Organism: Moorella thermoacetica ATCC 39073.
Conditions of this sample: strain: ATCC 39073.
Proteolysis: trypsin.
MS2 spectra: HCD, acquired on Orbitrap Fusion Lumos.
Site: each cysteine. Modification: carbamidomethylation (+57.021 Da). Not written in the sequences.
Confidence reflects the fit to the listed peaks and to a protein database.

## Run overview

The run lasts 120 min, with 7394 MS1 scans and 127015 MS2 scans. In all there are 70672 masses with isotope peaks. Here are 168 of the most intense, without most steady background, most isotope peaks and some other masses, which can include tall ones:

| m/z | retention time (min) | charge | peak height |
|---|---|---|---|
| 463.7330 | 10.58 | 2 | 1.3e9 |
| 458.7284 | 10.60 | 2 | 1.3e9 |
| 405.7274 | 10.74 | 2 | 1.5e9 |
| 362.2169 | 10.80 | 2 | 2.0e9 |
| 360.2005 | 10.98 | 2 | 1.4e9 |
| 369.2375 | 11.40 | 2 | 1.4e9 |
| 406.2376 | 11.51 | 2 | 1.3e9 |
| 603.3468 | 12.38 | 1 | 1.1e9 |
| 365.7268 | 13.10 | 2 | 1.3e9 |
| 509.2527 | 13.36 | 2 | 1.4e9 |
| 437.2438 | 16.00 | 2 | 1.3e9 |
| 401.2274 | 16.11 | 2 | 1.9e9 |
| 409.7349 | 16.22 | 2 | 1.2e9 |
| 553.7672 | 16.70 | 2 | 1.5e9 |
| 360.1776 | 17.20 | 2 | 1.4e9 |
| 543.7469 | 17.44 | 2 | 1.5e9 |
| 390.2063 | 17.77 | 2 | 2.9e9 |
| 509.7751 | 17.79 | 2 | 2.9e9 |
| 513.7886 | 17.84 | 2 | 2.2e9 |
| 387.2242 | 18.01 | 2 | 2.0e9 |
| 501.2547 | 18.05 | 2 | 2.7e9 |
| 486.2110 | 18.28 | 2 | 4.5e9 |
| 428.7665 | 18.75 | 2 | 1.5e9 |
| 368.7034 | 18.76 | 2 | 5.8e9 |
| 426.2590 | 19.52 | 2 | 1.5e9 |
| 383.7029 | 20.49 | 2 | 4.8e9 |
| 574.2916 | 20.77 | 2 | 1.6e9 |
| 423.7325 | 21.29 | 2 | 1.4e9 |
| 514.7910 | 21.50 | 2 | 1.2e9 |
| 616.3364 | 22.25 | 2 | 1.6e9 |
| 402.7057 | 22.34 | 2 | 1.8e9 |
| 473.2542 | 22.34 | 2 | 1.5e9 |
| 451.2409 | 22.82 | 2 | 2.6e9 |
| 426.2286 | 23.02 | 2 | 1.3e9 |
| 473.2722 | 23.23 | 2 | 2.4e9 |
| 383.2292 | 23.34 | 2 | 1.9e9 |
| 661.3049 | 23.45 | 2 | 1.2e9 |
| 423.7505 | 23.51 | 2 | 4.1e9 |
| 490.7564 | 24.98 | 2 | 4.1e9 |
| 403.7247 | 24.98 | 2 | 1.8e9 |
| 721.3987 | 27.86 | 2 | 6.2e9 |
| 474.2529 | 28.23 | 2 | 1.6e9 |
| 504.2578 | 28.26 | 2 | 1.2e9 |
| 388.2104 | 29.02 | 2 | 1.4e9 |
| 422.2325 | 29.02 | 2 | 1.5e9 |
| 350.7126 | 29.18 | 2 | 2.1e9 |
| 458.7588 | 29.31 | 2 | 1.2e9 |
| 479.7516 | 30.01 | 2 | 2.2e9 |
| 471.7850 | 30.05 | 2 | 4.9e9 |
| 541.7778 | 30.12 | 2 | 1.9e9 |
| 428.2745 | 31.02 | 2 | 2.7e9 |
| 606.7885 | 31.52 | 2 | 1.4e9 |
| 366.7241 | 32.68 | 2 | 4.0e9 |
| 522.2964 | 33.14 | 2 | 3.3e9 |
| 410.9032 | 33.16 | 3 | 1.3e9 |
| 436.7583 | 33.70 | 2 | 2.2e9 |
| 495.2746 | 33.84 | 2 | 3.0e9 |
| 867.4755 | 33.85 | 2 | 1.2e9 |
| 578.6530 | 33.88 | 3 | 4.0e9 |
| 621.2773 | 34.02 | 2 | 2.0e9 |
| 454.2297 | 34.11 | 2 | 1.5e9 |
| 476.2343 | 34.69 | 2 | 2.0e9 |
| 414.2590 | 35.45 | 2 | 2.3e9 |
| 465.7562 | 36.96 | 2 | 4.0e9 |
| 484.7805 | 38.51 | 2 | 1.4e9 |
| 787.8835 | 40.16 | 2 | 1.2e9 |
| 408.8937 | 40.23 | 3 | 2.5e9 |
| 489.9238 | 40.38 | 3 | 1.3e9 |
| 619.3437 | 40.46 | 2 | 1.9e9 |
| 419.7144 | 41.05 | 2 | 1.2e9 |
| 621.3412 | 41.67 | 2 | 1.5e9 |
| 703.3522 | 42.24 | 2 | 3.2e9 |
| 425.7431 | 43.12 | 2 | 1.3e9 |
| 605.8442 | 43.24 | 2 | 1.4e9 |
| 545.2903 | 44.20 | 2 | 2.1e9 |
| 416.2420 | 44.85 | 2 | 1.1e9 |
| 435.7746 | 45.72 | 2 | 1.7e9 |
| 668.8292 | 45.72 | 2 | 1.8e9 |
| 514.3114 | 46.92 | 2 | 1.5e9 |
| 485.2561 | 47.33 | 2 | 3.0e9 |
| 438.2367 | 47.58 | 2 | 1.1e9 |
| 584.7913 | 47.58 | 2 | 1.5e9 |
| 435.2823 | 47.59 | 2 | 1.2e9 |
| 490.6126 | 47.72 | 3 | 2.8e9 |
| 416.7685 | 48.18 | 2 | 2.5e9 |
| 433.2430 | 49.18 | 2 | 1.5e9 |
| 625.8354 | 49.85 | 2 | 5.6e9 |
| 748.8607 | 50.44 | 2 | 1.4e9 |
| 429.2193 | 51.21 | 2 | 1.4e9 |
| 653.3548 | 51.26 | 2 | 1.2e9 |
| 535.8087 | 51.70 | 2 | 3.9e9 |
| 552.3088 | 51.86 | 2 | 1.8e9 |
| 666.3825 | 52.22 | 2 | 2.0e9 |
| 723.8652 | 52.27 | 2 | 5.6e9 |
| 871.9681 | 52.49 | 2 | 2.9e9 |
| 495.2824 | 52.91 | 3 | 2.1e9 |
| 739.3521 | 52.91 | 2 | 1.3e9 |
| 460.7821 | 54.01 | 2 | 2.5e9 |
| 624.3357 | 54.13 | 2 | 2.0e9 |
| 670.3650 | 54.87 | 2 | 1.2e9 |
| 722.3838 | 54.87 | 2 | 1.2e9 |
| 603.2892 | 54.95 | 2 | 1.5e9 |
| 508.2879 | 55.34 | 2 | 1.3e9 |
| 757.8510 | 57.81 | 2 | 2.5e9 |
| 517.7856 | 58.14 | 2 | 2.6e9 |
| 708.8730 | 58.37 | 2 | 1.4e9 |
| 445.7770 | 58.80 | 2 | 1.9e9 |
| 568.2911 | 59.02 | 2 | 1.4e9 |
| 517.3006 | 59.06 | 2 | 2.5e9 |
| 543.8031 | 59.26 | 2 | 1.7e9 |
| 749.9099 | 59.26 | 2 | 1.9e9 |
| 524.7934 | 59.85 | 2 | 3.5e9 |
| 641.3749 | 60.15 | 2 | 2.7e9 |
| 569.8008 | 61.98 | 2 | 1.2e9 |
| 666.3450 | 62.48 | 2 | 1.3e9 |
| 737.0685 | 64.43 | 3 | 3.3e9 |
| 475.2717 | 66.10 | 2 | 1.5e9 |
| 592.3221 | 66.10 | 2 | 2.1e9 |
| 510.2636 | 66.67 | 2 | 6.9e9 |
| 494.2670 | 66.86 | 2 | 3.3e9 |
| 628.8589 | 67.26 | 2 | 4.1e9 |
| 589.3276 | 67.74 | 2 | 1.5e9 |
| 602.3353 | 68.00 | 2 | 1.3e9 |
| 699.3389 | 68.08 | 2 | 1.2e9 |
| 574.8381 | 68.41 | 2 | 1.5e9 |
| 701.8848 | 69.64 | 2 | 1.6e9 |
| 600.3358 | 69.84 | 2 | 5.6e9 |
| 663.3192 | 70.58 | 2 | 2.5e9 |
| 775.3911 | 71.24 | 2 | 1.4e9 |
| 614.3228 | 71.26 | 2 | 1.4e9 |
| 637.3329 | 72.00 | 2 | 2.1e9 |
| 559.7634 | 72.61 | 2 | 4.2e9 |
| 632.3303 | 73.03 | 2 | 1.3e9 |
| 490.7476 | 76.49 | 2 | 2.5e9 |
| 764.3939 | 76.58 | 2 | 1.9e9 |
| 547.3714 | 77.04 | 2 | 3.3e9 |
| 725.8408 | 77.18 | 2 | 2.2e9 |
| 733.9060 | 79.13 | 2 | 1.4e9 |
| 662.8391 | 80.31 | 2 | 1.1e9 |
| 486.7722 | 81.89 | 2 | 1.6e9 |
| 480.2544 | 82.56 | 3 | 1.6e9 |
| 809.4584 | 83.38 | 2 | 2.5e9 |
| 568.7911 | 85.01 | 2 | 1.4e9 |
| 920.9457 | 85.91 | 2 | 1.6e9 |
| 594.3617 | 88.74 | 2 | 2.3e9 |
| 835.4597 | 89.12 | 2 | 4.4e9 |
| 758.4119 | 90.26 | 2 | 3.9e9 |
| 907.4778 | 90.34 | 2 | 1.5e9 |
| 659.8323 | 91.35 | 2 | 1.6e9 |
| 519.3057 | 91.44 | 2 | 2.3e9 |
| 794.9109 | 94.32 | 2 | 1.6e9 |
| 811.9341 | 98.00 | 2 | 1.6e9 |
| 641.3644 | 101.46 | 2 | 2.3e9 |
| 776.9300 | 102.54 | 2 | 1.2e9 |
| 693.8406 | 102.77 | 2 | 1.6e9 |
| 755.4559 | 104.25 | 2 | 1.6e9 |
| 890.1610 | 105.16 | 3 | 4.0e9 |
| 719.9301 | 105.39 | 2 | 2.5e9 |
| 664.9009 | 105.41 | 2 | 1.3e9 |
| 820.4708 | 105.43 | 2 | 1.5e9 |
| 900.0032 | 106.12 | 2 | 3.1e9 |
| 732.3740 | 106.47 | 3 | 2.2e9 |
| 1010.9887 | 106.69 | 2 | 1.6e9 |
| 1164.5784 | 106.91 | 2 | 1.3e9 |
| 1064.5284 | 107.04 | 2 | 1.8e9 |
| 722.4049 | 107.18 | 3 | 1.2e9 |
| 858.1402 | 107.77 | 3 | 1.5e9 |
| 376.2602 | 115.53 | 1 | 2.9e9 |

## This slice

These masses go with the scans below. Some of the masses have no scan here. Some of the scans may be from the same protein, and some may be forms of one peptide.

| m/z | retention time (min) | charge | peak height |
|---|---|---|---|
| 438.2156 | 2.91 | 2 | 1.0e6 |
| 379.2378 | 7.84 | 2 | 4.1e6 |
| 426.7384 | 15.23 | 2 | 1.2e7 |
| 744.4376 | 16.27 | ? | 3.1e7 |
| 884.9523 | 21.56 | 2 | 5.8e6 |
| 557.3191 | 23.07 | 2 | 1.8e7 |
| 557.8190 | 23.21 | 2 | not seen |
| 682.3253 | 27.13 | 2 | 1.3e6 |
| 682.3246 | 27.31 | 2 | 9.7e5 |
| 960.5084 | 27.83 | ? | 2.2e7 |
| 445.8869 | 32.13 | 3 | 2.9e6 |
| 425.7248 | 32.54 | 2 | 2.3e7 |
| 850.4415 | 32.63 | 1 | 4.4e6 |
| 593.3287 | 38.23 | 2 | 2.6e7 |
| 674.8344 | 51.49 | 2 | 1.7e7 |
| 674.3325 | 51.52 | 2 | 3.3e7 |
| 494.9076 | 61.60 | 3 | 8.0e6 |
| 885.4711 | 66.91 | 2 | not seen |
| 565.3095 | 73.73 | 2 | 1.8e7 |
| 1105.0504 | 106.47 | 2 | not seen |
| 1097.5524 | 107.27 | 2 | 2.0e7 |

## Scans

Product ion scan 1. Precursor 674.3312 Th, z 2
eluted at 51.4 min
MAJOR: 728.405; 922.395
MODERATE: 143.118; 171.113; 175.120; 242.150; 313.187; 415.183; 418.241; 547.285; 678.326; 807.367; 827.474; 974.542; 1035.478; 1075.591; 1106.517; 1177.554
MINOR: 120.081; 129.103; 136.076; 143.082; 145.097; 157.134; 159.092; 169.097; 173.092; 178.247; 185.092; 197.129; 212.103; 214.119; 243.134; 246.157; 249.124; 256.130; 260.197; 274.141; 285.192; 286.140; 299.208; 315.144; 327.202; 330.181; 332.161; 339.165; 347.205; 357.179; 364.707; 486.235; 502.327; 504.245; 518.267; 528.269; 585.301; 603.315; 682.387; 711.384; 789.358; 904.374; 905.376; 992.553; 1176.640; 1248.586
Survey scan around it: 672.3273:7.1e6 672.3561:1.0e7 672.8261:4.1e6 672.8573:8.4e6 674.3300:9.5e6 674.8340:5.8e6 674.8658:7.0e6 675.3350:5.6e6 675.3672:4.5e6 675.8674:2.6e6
Suggested sequence: VAAALDEMEATAR
P(correct): 99%
Other contenders: none
Peaks accounted for:
* 175.120 = y1 +R
* 246.157 = y2 +A
* 347.205 = y3 +T
* 418.241 = y4 +A
* 547.285 = y5 +E
* 678.326 = y6 +M
* 807.367 = y7 +E
* 922.395 = y8 +D
* 1035.478 = y9 +L
* 1106.517 = y10 +A
* 1177.554 = y11 +A
* 1248.586 = y12 +A
* 171.113 = b2 +VA
* 242.150 = b3 +A
* 313.187 = b4 +A
* 330.181 = y3-NH3
* 789.358 = y7-H2O
* 905.376 = y8-NH3
* 143.118 = a2
* 285.192 = a4
* 143.082 = int AA
* 214.119 = int AAA
* 327.202 = int AAAL
Likely also present: TATTFVPLGNATR (2+, m/z 674.86): b2 173.092, b3 274.141, y5 518.267, y7 728.405, y8 827.474, y9 974.542, y10 1075.591, y11 1176.640

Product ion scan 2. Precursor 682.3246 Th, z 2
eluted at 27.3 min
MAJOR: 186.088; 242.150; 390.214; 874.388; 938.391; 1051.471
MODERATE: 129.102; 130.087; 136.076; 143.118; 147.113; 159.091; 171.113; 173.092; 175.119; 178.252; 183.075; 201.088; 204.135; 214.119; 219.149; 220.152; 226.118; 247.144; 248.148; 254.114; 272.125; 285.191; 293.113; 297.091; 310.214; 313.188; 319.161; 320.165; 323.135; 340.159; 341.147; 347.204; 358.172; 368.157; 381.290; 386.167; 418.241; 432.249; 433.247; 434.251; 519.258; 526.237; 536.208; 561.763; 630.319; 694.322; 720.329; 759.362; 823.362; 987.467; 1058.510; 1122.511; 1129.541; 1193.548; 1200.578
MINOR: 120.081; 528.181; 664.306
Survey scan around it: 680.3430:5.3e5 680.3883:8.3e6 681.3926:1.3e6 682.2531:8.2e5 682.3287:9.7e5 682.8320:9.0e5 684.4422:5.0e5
Relative to scan 1, this peptide measures about 15.99 Da heavier. Recurring here: that scan's b2, b3, b4, y1, y3 and y4. Shifted by that mass: scan 1's y6 to 694.322, y7 to 823.362, y8 to 938.391, y9 to 1051.471, y10 to 1122.511.
Suggested sequence: VAAALDEM(ox)EATAR
P(correct): 90%
Other contenders: none
Peaks accounted for:
* 175.119 = y1 +R
* 347.204 = y3 +TA
* 418.241 = y4 +A
* 694.322 = y6 +M(ox)E
* 823.362 = y7 +E
* 938.391 = y8 +D
* 1051.471 = y9 +L
* 526.237 = y9(2+)
* 1122.511 = y10 +A
* 561.763 = y10(2+)
* 1193.548 = y11 +A
* 171.113 = b2 +VA
* 242.150 = b3 +A
* 313.188 = b4 +A
* 630.319 = y6-CH4SO
* 759.362 = y7-CH4SO
* 874.388 = y8-CH4SO
* 1058.510 = y10-CH4SO
* 143.118 = a2
* 285.191 = a4
* 214.119 = int AAA

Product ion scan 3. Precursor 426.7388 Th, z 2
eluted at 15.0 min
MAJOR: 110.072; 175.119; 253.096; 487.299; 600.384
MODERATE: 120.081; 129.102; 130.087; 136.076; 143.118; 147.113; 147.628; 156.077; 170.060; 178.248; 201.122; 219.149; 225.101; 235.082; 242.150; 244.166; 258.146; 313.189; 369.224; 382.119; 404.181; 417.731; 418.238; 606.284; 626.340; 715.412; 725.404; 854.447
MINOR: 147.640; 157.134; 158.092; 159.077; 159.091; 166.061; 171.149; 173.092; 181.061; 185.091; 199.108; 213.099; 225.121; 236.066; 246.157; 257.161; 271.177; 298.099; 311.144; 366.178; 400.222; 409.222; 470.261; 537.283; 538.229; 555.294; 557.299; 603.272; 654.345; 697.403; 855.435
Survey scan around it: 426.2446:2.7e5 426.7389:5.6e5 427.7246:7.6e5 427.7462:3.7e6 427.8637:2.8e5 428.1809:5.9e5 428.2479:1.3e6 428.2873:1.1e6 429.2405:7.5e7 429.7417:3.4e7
Suggested sequence: DHIAQLR
P(correct): 95%
Other contenders: none
Peaks accounted for:
* 175.119 = y1 +R
* 487.299 = y4 +AQL
* 600.384 = y5 +I
* 369.224 = y6(2+) +H
* 253.096 = b2 +DH
* 366.178 = b3 +I
* 158.092 = y1-NH3
* 271.177 = y2-NH3
* 235.082 = b2-H2O
* 225.101 = a2
* 417.731 = p-H2O(2+)
* 242.150 = int QL
* 313.189 = int IAQ
* 110.072 = imm H

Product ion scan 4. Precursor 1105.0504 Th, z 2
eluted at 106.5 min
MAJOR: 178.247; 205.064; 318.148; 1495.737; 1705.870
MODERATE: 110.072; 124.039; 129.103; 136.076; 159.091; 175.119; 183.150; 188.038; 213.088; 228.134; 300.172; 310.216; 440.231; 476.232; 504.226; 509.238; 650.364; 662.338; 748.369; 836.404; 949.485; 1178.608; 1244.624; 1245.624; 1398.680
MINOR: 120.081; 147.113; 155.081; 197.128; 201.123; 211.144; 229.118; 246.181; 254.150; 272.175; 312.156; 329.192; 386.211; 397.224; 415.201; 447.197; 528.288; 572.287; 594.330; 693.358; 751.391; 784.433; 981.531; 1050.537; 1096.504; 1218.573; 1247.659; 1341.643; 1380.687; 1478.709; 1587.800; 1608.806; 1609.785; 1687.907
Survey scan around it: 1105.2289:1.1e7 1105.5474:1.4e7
Suggested sequence: GM(ox)LWPLPGYTQISSPFGWR
P(correct): 85%
Other contenders: GM(ox)IWPLPGYTQISSPFGWR - 15%
Peaks accounted for (top candidate):
* 175.119 = y1 +R
* 662.338 = y5
* 836.404 = y7 +SS
* 949.485 = y8 +I
* 1178.608 = y10 +TQ
* 1341.643 = y11 +Y
* 1398.680 = y12 +G
* 1495.737 = y13 +P
* 748.369 = y13(2+)
* 1608.806 = y14 +L
* 1705.870 = y15 +P
* 205.064 = b2 +GM(ox)
* 318.148 = b3 +L
* 504.226 = b4 +W
* 1380.687 = y12-H2O
* 1478.709 = y13-NH3
* 254.150 = b3-CH4SO
* 440.231 = b4-CH4SO
* 650.364 = b6-CH4SO
* 476.232 = a4
* 155.081 = int PG
* 183.150 = int PL-CO
* 201.123 = int IS
* 211.144 = int PL
* 272.175 = int LW-CO
* 300.172 = int LW
* 397.224 = int LWP
* 120.081 = imm F
* 136.076 = imm Y
* 159.091 = imm W

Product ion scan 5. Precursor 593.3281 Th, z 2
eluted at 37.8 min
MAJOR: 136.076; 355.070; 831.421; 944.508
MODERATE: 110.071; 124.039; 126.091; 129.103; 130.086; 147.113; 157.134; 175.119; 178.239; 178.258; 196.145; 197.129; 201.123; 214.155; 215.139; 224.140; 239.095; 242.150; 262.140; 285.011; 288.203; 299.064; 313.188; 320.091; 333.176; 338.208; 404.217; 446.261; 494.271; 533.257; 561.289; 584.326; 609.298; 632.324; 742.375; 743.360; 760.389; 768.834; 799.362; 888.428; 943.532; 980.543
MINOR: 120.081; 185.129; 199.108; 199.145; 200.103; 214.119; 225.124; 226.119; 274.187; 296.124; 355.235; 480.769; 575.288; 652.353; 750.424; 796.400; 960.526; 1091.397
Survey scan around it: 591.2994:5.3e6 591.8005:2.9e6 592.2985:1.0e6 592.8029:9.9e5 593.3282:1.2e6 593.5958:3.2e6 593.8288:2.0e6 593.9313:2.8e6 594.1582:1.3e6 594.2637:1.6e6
Suggested sequence: QLLAQVEQEK
P(correct): 99%
Other contenders: none
Peaks accounted for:
* 147.113 = y1 +K
* 404.217 = y3 +QE
* 533.257 = y4 +E
* 632.324 = y5 +V
* 760.389 = y6 +Q
* 831.421 = y7 +A
* 944.508 = y8 +L
* 242.150 = b2 +QL
* 355.235 = b3 +L
* 129.103 = y1-H2O
* 130.086 = y1-NH3
* 742.375 = y6-H2O
* 743.360 = y6-NH3
* 224.140 = b2-H2O
* 225.124 = b2-NH3
* 338.208 = b3-NH3
* 214.155 = a2
* 584.326 = p-H2O(2+)
* 313.188 = int LAQ

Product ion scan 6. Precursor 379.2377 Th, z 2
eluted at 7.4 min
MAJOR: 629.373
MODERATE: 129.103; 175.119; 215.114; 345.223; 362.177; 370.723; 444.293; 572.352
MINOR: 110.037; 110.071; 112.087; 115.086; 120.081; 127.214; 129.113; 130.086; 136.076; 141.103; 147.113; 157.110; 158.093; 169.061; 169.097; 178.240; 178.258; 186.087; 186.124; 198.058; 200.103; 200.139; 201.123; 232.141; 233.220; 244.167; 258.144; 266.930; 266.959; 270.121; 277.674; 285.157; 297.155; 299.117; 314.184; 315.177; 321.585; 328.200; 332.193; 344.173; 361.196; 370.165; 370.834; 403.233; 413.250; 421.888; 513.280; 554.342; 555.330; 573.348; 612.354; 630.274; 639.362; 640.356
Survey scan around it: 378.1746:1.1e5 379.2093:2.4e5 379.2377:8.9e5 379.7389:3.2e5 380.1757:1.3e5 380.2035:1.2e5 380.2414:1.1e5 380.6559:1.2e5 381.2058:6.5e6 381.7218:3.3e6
Suggested sequence: KGQVIGR
P(correct): 99%
Other contenders: none
Peaks accounted for:
* 175.119 = y1 +R
* 232.141 = y2 +G
* 345.223 = y3 +I
* 444.293 = y4 +V
* 572.352 = y5 +Q
* 629.373 = y6 +G
* 186.124 = b2 +KG
* 314.184 = b3 +Q
* 413.250 = b4 +V
* 157.110 = y1-H2O
* 158.093 = y1-NH3
* 215.114 = y2-NH3
* 328.200 = y3-NH3
* 555.330 = y5-NH3
* 169.097 = b2-NH3
* 297.155 = b3-NH3
* 370.723 = p-NH3(2+)
* 186.087 = int GQ
* 285.157 = int GQV
* 112.087 = imm R-NH3
* 129.113 = imm R

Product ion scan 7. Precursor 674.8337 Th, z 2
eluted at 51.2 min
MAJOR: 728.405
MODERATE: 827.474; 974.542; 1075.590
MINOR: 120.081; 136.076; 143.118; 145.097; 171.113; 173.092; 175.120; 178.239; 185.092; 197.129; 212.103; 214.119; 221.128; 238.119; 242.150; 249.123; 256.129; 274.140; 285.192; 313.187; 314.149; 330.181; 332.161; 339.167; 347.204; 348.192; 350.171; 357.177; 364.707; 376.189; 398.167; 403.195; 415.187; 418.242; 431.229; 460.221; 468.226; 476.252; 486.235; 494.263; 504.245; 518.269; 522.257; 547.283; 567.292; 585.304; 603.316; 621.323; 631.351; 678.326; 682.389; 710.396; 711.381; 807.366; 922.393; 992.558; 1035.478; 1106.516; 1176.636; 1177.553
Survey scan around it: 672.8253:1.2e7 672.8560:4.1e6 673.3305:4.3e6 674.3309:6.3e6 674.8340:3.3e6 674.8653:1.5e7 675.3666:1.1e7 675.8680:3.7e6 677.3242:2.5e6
Suggested sequence: VAAALDEMEATAR picked at isotope +1
P(correct): 99%
Other contenders: none
Peaks accounted for:
* 175.120 = y1 +R
* 347.204 = y3 +TA
* 418.242 = y4 +A
* 547.283 = y5 +E
* 678.326 = y6 +M
* 807.366 = y7 +E
* 922.393 = y8 +D
* 1035.478 = y9 +L
* 1106.516 = y10 +A
* 1177.553 = y11 +A
* 171.113 = b2 +VA
* 242.150 = b3 +A
* 313.187 = b4 +A
* 330.181 = y3-NH3
* 143.118 = a2
* 285.192 = a4

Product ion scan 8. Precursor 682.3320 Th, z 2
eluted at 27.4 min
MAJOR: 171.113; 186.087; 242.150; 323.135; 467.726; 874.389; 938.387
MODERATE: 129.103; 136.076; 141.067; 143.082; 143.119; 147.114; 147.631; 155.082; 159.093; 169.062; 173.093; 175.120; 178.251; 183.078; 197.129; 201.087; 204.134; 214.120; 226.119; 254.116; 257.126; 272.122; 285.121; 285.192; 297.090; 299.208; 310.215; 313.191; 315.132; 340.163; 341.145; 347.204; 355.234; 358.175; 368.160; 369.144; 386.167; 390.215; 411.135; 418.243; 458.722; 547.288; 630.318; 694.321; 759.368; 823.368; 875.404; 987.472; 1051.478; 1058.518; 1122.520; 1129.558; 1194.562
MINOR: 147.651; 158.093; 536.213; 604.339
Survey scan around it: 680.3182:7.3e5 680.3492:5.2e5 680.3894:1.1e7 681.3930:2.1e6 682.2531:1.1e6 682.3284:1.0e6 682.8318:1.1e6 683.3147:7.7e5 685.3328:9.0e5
Same precursor as scan 2 and at about the same time. The peaks in common include scan 2's y1, y3, y4, y6, y7, y8, y9 and y10.
Suggested sequence: VAAALDEM(ox)EATAR
P(correct): 99%
Other contenders: none
Peaks accounted for:
* 175.120 = y1 +R
* 347.204 = y3 +TA
* 418.243 = y4 +A
* 547.288 = y5 +E
* 694.321 = y6 +M(ox)
* 823.368 = y7 +E
* 938.387 = y8 +D
* 1051.478 = y9 +L
* 1122.520 = y10 +A
* 171.113 = b2 +VA
* 242.150 = b3 +A
* 313.191 = b4 +A
* 158.093 = y1-NH3
* 759.368 = y7-CH4SO
* 874.389 = y8-CH4SO
* 1058.518 = y10-CH4SO
* 1129.558 = y11-CH4SO
* 143.119 = a2
* 285.192 = a4
* 214.120 = int AAA

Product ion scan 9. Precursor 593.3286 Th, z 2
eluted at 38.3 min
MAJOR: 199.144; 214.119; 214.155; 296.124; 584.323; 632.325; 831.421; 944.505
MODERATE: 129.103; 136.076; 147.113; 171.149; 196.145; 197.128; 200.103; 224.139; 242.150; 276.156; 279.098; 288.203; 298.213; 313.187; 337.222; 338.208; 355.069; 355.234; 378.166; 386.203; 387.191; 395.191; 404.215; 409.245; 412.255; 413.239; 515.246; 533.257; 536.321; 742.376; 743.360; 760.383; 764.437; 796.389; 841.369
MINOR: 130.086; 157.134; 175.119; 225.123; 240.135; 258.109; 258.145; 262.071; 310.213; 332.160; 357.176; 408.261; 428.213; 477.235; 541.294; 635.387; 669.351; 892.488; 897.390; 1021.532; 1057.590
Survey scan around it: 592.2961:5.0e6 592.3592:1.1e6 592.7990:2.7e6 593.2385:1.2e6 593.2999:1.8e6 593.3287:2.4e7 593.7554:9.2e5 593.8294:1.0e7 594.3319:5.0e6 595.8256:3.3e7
Same precursor as scan 5 and at about the same time. Recurring here: scan 5's b3, y1, y3, y4, y5, y6, y7 and y8.
Suggested sequence: QLLAQVEQEK
P(correct): 99%
Other contenders: none
Peaks accounted for:
* 147.113 = y1 +K
* 276.156 = y2 +E
* 404.215 = y3 +Q
* 533.257 = y4 +E
* 632.325 = y5 +V
* 760.383 = y6 +Q
* 831.421 = y7 +A
* 944.505 = y8 +L
* 1057.590 = y9 +L
* 242.150 = b2 +QL
* 355.234 = b3 +L
* 129.103 = y1-H2O
* 130.086 = y1-NH3
* 258.145 = y2-H2O
* 386.203 = y3-H2O
* 387.191 = y3-NH3
* 515.246 = y4-H2O
* 742.376 = y6-H2O
* 743.360 = y6-NH3
* 224.139 = b2-H2O
* 225.123 = b2-NH3
* 337.222 = b3-H2O
* 338.208 = b3-NH3
* 408.261 = b4-H2O
* 409.245 = b4-NH3
* 536.321 = b5-H2O
* 635.387 = b6-H2O
* 764.437 = b7-H2O
* 892.488 = b8-H2O
* 1021.532 = b9-H2O
* 214.155 = a2
* 584.323 = p-H2O(2+)
* 200.103 = int AQ
* 258.109 = int EQ
* 298.213 = int LLA
* 313.187 = int LAQ
* 357.176 = int QVE
* 412.255 = int LAQV
* 428.213 = int AQVE

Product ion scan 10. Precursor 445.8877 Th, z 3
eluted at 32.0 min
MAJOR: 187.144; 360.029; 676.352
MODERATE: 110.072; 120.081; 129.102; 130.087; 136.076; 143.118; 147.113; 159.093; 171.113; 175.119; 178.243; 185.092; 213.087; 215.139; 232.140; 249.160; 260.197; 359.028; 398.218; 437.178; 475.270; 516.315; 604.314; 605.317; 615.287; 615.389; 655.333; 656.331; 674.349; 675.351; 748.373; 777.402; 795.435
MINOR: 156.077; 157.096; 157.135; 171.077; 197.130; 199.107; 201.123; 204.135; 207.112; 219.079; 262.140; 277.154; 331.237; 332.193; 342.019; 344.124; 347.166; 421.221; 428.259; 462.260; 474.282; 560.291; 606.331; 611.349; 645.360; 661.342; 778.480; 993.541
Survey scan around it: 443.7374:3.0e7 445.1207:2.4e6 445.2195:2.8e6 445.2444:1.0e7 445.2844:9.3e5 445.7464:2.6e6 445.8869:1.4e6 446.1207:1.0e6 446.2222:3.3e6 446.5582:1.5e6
Suggested sequence: VGSTGWSTGPHLH
P(correct): 65%
Other contenders: another sequence or form - 35%
Peaks accounted for:
* 156.077 = y1 +H
* 560.291 = y5
* 661.342 = y6 +T
* 748.373 = y7 +S
* 157.096 = b2 +VG
* 129.102 = a2
* 110.072 = imm H
* 159.093 = imm W

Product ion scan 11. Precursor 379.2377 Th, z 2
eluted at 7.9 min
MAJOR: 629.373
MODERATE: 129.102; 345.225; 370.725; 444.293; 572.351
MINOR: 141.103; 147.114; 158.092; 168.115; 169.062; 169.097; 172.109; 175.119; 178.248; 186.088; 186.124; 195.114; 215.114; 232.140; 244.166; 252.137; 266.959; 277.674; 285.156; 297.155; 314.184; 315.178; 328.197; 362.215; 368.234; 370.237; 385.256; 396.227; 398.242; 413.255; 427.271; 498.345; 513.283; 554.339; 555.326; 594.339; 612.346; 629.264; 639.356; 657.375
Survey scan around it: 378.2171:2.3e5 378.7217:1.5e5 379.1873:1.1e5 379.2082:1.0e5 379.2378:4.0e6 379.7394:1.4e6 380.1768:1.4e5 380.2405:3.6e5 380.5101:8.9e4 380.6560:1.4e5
Same precursor as scan 6 and at about the same time. The peaks in common include scan 6's b3, b4, y1, y2, y3, y4, y5 and y6.
Suggested sequence: KGQVIGR
P(correct): 99%
Other contenders: none
Peaks accounted for:
* 175.119 = y1 +R
* 232.140 = y2 +G
* 345.225 = y3 +I
* 444.293 = y4 +V
* 572.351 = y5 +Q
* 629.373 = y6 +G
* 186.124 = b2 +KG
* 314.184 = b3 +Q
* 413.255 = b4 +V
* 158.092 = y1-NH3
* 215.114 = y2-NH3
* 328.197 = y3-NH3
* 427.271 = y4-NH3
* 555.326 = y5-NH3
* 612.346 = y6-NH3
* 168.115 = b2-H2O
* 169.097 = b2-NH3
* 297.155 = b3-NH3
* 396.227 = b4-NH3
* 385.256 = a4
* 370.237 = p-H2O(2+)
* 370.725 = p-NH3(2+)
* 186.088 = int GQ
* 285.156 = int GQV
* 398.242 = int GQVI

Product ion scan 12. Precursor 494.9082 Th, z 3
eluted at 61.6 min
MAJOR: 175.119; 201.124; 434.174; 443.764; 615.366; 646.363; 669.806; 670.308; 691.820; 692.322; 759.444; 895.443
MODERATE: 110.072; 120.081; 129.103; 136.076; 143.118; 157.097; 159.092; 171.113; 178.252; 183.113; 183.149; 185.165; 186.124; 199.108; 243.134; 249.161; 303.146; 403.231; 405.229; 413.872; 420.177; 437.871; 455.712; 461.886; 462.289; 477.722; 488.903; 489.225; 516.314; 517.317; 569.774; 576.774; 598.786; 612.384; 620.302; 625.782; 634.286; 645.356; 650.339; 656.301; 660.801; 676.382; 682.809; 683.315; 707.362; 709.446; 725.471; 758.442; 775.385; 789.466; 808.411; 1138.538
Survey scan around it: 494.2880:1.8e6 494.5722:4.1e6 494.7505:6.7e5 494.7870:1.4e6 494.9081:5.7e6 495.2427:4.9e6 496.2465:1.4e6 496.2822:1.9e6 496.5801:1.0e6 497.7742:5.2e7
Suggested sequence: VGSTGWSTGPHLHF
P(correct): 99%
Other contenders: none
Peaks accounted for:
* 303.146 = y2 +HF
* 650.339 = y5 +PHL
* 707.362 = y6 +G
* 808.411 = y7 +T
* 895.443 = y8 +S
* 1138.538 = y10 +GW
* 569.774 = y10(2+)
* 620.302 = y11(2+) +T
* 692.322 = y13(2+) +GS
* 461.886 = y13(3+)
* 157.097 = b2 +VG
* 683.315 = y13-H2O(2+)
* 129.103 = a2
* 488.903 = p-H2O(3+)
* 110.072 = imm H
* 120.081 = imm F
* 159.092 = imm W

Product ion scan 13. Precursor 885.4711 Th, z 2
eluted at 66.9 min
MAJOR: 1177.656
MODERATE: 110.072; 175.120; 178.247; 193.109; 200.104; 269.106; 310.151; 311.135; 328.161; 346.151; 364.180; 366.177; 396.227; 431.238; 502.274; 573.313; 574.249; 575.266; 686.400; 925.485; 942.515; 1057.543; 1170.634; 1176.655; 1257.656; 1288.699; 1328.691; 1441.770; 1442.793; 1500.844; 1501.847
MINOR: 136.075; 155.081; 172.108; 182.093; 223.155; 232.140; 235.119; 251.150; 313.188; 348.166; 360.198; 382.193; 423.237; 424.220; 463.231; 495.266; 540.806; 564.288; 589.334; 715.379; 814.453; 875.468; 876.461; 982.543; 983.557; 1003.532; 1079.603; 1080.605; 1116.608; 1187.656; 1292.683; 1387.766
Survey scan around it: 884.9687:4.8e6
Suggested sequence: QAQIASLDQQLAAAQGR picked at isotope +1
P(correct): 99%
Other contenders: none
Peaks accounted for:
* 175.120 = y1 +R
* 232.140 = y2 +G
* 360.198 = y3 +Q
* 431.238 = y4 +A
* 502.274 = y5 +A
* 573.313 = y6 +A
* 686.400 = y7 +L
* 814.453 = y8 +Q
* 942.515 = y9 +Q
* 1057.543 = y10 +D
* 1170.634 = y11 +L
* 1257.656 = y12 +S
* 1328.691 = y13 +A
* 1441.770 = y14 +I
* 200.104 = b2 +QA
* 328.161 = b3 +Q
* 925.485 = y9-NH3
* 182.093 = b2-H2O
* 310.151 = b3-H2O
* 311.135 = b3-NH3
* 423.237 = b4-H2O
* 424.220 = b4-NH3
* 172.108 = a2
* 876.461 = p-NH3(2+)
* 313.188 = int AQI

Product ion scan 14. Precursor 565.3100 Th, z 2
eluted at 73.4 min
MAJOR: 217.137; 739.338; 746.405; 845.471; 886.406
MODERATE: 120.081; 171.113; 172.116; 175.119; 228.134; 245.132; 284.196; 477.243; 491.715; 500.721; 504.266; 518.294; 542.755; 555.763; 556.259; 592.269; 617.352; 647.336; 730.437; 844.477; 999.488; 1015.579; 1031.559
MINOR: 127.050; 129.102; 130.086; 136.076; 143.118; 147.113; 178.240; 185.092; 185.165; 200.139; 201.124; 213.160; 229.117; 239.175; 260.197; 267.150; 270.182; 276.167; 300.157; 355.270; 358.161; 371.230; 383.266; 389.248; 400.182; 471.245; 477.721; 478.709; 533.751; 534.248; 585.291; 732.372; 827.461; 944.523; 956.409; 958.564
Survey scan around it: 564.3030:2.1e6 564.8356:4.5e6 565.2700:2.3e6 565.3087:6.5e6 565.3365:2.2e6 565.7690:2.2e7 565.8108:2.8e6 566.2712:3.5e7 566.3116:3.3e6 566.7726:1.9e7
Suggested sequence: GDINLIDEIK
P(correct): 90%
Other contenders: none
Peaks accounted for:
* 147.113 = y1 +K
* 260.197 = y2 +I
* 504.266 = y4 +DE
* 617.352 = y5 +I
* 730.437 = y6 +L
* 844.477 = y7 +N
* 400.182 = b4
* 129.102 = y1-H2O
* 130.086 = y1-NH3
* 371.230 = y3-H2O
Likely also present: LGLVVEELTR (2+, m/z 564.83): b2 171.113, y1 175.119, y2 276.167, b3 284.196, b4 383.266, y3 389.248, y4 518.294, y5 647.336, y6 746.405, y7 845.471, y8 958.564, y9 1015.579

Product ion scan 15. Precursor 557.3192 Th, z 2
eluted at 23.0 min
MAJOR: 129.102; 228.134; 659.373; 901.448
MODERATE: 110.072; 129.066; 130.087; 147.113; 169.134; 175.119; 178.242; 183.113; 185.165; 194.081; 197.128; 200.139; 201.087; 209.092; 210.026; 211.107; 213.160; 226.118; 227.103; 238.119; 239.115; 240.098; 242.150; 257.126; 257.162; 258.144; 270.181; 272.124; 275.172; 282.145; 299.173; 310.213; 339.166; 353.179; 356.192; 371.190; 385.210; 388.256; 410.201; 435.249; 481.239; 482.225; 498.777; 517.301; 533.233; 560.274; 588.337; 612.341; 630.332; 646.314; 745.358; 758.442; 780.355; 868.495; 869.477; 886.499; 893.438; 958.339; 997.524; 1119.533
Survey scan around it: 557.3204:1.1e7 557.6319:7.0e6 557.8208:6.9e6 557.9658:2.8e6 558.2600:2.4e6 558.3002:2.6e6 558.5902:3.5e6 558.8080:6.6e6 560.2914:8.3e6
Suggested sequence: VQQVAAELQK
P(correct): 99%
Other contenders: none
Peaks accounted for:
* 147.113 = y1 +K
* 275.172 = y2 +Q
* 388.256 = y3 +L
* 517.301 = y4 +E
* 588.337 = y5 +A
* 659.373 = y6 +A
* 758.442 = y7 +V
* 886.499 = y8 +Q
* 228.134 = b2 +VQ
* 356.192 = b3 +Q
* 129.102 = y1-H2O
* 130.087 = y1-NH3
* 257.162 = y2-H2O
* 258.144 = y2-NH3
* 868.495 = y8-H2O
* 869.477 = y8-NH3
* 997.524 = y9-NH3
* 498.777 = y9-H2O(2+)
* 211.107 = b2-NH3
* 339.166 = b3-NH3
* 200.139 = a2
* 201.087 = int AE
* 242.150 = int LQ
* 257.126 = int QQ
* 272.124 = int AAE
* 299.173 = int QVA
* 371.190 = int ELQ
* 385.210 = int AAEL
Likely also present: VLGVDQQAQR (2+, m/z 557.30): y1 175.119, b2 213.160, b3 270.181, y5 630.332, y6 745.358, y8 901.448

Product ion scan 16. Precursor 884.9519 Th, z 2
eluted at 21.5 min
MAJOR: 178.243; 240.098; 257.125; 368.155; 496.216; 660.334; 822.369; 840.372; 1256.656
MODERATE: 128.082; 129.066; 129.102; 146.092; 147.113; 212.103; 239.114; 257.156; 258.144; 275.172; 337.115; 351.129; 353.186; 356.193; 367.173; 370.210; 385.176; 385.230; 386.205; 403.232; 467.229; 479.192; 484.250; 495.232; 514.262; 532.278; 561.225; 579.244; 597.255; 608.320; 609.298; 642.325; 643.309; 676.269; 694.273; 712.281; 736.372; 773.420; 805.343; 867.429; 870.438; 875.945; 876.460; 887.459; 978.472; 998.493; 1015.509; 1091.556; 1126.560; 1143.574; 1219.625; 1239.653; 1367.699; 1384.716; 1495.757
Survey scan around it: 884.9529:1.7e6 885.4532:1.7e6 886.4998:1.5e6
Suggested sequence: QQQQLQQNIQEQQK
P(correct): 99%
Other contenders: none
Peaks accounted for:
* 147.113 = y1 +K
* 275.172 = y2 +Q
* 403.232 = y3 +Q
* 532.278 = y4 +E
* 660.334 = y5 +Q
* 773.420 = y6 +I
* 887.459 = y7 +N
* 1015.509 = y8 +Q
* 1143.574 = y9 +Q
* 1256.656 = y10 +L
* 1384.716 = y11 +Q
* 257.125 = b2 +QQ
* 385.176 = b3 +Q
* 129.102 = y1-H2O
* 258.144 = y2-NH3
* 386.205 = y3-NH3
* 514.262 = y4-H2O
* 642.325 = y5-H2O
* 643.309 = y5-NH3
* 870.438 = y7-NH3
* 998.493 = y8-NH3
* 1126.560 = y9-NH3
* 1239.653 = y10-NH3
* 1367.699 = y11-NH3
* 1495.757 = y12-NH3
* 239.114 = b2-H2O
* 240.098 = b2-NH3
* 367.173 = b3-H2O
* 368.155 = b3-NH3
* 495.232 = b4-H2O
* 496.216 = b4-NH3
* 608.320 = b5-H2O
* 609.298 = b5-NH3
* 736.372 = b6-H2O
* 978.472 = b8-H2O
* 1091.556 = b9-H2O
* 1219.625 = b10-H2O
* 875.945 = p-H2O(2+)
* 356.193 = int QNI
* 370.210 = int QQL
* 484.250 = int LQQN

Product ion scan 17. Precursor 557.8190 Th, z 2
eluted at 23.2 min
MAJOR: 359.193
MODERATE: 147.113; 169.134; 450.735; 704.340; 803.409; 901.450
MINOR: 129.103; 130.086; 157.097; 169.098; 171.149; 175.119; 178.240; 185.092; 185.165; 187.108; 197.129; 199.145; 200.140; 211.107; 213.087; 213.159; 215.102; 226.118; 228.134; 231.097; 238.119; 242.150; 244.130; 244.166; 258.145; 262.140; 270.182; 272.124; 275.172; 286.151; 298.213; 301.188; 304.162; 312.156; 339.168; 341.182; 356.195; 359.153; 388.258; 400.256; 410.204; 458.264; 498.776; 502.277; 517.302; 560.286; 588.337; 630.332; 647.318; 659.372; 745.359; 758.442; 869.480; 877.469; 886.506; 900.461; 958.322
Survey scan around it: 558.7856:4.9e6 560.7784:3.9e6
Suggested sequence: VQQVAAELQK picked at isotope +1
P(correct): 90%
Other contenders: none
Peaks accounted for:
* 147.113 = y1 +K
* 275.172 = y2 +Q
* 388.258 = y3 +L
* 517.302 = y4 +E
* 588.337 = y5 +A
* 659.372 = y6 +A
* 758.442 = y7 +V
* 886.506 = y8 +Q
* 228.134 = b2 +VQ
* 356.195 = b3 +Q
* 129.103 = y1-H2O
* 130.086 = y1-NH3
* 258.145 = y2-NH3
* 869.480 = y8-NH3
* 498.776 = y9-H2O(2+)
* 211.107 = b2-NH3
* 339.168 = b3-NH3
* 200.140 = a2

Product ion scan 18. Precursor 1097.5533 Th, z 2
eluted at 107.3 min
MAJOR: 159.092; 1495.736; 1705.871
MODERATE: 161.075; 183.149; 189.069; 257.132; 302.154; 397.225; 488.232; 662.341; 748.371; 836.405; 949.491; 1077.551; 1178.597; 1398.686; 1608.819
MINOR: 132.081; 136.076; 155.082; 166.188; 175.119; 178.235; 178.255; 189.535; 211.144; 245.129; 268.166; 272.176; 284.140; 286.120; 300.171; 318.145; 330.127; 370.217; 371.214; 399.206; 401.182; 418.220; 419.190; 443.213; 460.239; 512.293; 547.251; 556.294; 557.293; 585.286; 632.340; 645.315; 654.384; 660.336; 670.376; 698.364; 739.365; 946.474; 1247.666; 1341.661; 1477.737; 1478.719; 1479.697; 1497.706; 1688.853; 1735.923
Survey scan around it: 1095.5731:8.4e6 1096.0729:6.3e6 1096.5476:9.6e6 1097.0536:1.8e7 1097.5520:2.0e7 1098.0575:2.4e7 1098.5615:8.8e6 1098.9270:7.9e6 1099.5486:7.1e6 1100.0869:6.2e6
Suggested sequence: GMLWPLPGYTQISSPFGWR picked at isotope +1
P(correct): 75%
Other contenders: GMIWPLPGYTQISSPFGWR picked at isotope +1 - 25%
Peaks accounted for (top candidate):
* 175.119 = y1 +R
* 418.220 = y3 +GW
* 662.341 = y5 +PF
* 836.405 = y7 +SS
* 949.491 = y8 +I
* 1077.551 = y9 +Q
* 1178.597 = y10 +T
* 1341.661 = y11 +Y
* 1398.686 = y12 +G
* 1495.736 = y13 +P
* 748.371 = y13(2+)
* 1608.819 = y14 +L
* 1705.871 = y15 +P
* 946.474 = y16(2+) +W
* 189.069 = b2 +GM
* 302.154 = b3 +L
* 488.232 = b4 +W
* 585.286 = b5 +P
* 698.364 = b6 +L
* 645.315 = y5-NH3
* 1478.719 = y13-NH3
* 739.365 = y13-H2O(2+)
* 1688.853 = y15-NH3
* 284.140 = b3-H2O
* 161.075 = a2
* 460.239 = a4
* 557.293 = a5
* 670.376 = a6
* 155.082 = int PG
* 183.149 = int PL-CO
* 211.144 = int PL
* 245.129 = int PF
* 268.166 = int LPG
* 272.176 = int LW-CO
* 300.171 = int LW
* 318.145 = int PGY
* 397.225 = int LWP
* 419.190 = int PGYT
* 547.251 = int PGYTQ
* 660.336 = int PGYTQI
* 136.076 = imm Y
* 159.092 = imm W

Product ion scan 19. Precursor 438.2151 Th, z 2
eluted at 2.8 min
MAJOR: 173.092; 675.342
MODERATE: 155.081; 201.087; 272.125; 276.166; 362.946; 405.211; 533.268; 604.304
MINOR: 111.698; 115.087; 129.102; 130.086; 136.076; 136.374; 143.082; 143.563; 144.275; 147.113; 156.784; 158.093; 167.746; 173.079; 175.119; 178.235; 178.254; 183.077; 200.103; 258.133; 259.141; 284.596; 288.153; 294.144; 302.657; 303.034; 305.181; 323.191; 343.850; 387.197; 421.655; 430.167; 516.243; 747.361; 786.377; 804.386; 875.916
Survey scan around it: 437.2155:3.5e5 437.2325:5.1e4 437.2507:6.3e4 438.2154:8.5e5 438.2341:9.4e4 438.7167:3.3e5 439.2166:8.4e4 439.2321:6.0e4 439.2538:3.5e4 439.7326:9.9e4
Suggested sequence: AEAAQETR
P(correct): 99%
Other contenders: none
Peaks accounted for:
* 175.119 = y1 +R
* 276.166 = y2 +T
* 405.211 = y3 +E
* 533.268 = y4 +Q
* 604.304 = y5 +A
* 302.657 = y5(2+)
* 675.342 = y6 +A
* 804.386 = y7 +E
* 201.087 = b2 +AE
* 272.125 = b3 +A
* 158.093 = y1-NH3
* 259.141 = y2-NH3
* 387.197 = y3-H2O
* 516.243 = y4-NH3
* 258.133 = y4-H2O(2+)
* 294.144 = y5-NH3(2+)
* 786.377 = y7-H2O
* 183.077 = b2-H2O
* 173.092 = a2
* 115.087 = int AA-CO
* 143.082 = int AA
* 200.103 = int AQ

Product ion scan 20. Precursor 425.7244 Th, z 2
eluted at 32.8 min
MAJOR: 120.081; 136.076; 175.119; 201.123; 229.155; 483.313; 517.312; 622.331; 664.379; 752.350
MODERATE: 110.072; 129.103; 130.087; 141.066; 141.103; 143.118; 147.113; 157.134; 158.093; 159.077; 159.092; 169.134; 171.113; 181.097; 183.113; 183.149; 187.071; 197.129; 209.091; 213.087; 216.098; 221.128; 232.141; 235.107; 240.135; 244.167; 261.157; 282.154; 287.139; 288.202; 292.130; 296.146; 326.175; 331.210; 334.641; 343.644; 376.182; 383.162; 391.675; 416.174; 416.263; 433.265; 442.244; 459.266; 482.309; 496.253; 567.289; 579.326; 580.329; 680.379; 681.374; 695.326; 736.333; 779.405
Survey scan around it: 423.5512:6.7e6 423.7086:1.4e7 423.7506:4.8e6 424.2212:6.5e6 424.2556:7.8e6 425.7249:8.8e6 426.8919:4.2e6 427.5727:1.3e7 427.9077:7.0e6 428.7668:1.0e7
Suggested sequence: DIYQVGR
P(correct): 90%
Other contenders: none
Peaks accounted for:
* 175.119 = y1 +R
* 232.141 = y2 +G
* 331.210 = y3 +V
* 459.266 = y4 +Q
* 622.331 = y5 +Y
* 158.093 = y1-NH3
* 442.244 = y4-NH3
* 201.123 = a2
* 136.076 = imm Y

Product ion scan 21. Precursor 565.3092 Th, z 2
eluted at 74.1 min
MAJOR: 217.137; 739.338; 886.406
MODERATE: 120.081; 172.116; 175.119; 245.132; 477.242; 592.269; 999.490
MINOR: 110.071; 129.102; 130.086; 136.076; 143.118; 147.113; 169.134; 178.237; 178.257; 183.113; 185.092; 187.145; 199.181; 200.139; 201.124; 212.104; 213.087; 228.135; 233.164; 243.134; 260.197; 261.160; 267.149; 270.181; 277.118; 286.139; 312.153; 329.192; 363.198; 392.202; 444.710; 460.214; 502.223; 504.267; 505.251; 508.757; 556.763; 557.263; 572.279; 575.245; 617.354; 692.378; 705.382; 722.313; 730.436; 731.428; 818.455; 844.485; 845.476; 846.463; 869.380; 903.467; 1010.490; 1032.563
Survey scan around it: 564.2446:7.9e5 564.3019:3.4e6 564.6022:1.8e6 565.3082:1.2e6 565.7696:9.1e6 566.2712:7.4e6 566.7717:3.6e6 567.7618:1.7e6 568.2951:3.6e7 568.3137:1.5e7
Same precursor as scan 14. Recurring here: scan 14's y1, y2, y4, y5, y6 and y7.
Suggested sequence: GDINLIDEIK
P(correct): 90%
Other contenders: none
Peaks accounted for:
* 147.113 = y1 +K
* 260.197 = y2 +I
* 504.267 = y4 +DE
* 617.354 = y5 +I
* 730.436 = y6 +L
* 844.485 = y7 +N
* 286.139 = b3 +GDI
* 129.102 = y1-H2O
* 130.086 = y1-NH3

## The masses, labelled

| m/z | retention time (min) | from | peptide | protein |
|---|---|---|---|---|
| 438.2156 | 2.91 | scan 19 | AEAAQETR | Peptidase M23B (Q2RLV8) |
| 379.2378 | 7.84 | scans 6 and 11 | KGQVIGR | Peptidase M23B (Q2RLV8) |
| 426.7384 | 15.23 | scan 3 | DHIAQLR | Peptidase M23B (Q2RLV8) |
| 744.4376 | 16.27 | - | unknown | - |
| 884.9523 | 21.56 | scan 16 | QQQQLQQNIQEQQK | Peptidase M23B (Q2RLV8) |
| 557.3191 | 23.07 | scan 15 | VQQVAAELQK | Peptidase M23B (Q2RLV8) |
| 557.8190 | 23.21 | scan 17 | VQQVAAELQK picked at isotope +1 | Peptidase M23B (Q2RLV8) |
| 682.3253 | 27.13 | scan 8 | VAAALDEM(ox)EATAR | Peptidase M23B (Q2RLV8) |
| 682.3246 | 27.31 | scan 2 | VAAALDEM(ox)EATAR | Peptidase M23B (Q2RLV8) |
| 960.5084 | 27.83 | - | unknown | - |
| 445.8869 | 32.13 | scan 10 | VGSTGWSTGPHLH (uncertain) | Peptidase M23B (Q2RLV8), if the peptide is right |
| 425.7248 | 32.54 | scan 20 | DIYQVGR | Peptidase M23B (Q2RLV8) |
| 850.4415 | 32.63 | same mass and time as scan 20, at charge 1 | DIYQVGR | Peptidase M23B (Q2RLV8) |
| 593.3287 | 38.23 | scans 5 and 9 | QLLAQVEQEK | Peptidase M23B (Q2RLV8) |
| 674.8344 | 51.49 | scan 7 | VAAALDEMEATAR picked at isotope +1 | Peptidase M23B (Q2RLV8) |
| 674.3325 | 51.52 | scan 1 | VAAALDEMEATAR | Peptidase M23B (Q2RLV8) |
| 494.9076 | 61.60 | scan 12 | VGSTGWSTGPHLHF | Peptidase M23B (Q2RLV8) |
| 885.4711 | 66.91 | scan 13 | QAQIASLDQQLAAAQGR picked at isotope +1 | Peptidase M23B (Q2RLV8) |
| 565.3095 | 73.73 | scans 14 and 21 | GDINLIDEIK | Peptidase M23B (Q2RLV8) |
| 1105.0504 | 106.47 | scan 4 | GM(ox)LWPLPGYTQISSPFGWR | Peptidase M23B (Q2RLV8) |
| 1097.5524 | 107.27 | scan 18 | GMLWPLPGYTQISSPFGWR picked at isotope +1 (I or L uncertain) | Peptidase M23B (Q2RLV8) |

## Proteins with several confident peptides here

- Scans 1, 2, 3, 4, 5, 6, 7, 8, 9, 11, 12, 13, 14, 15, 16, 17, 18, 19, 20 and 21: 12 peptides of Peptidase M23B (Moth_0246, Q2RLV8). These scans cover residues 32-45, 72-106, 116-122, 151-160, 178-184, 203-212, 215-227, 251-269 and 342-362 of its 377 residues. Scan 10 may belong here too.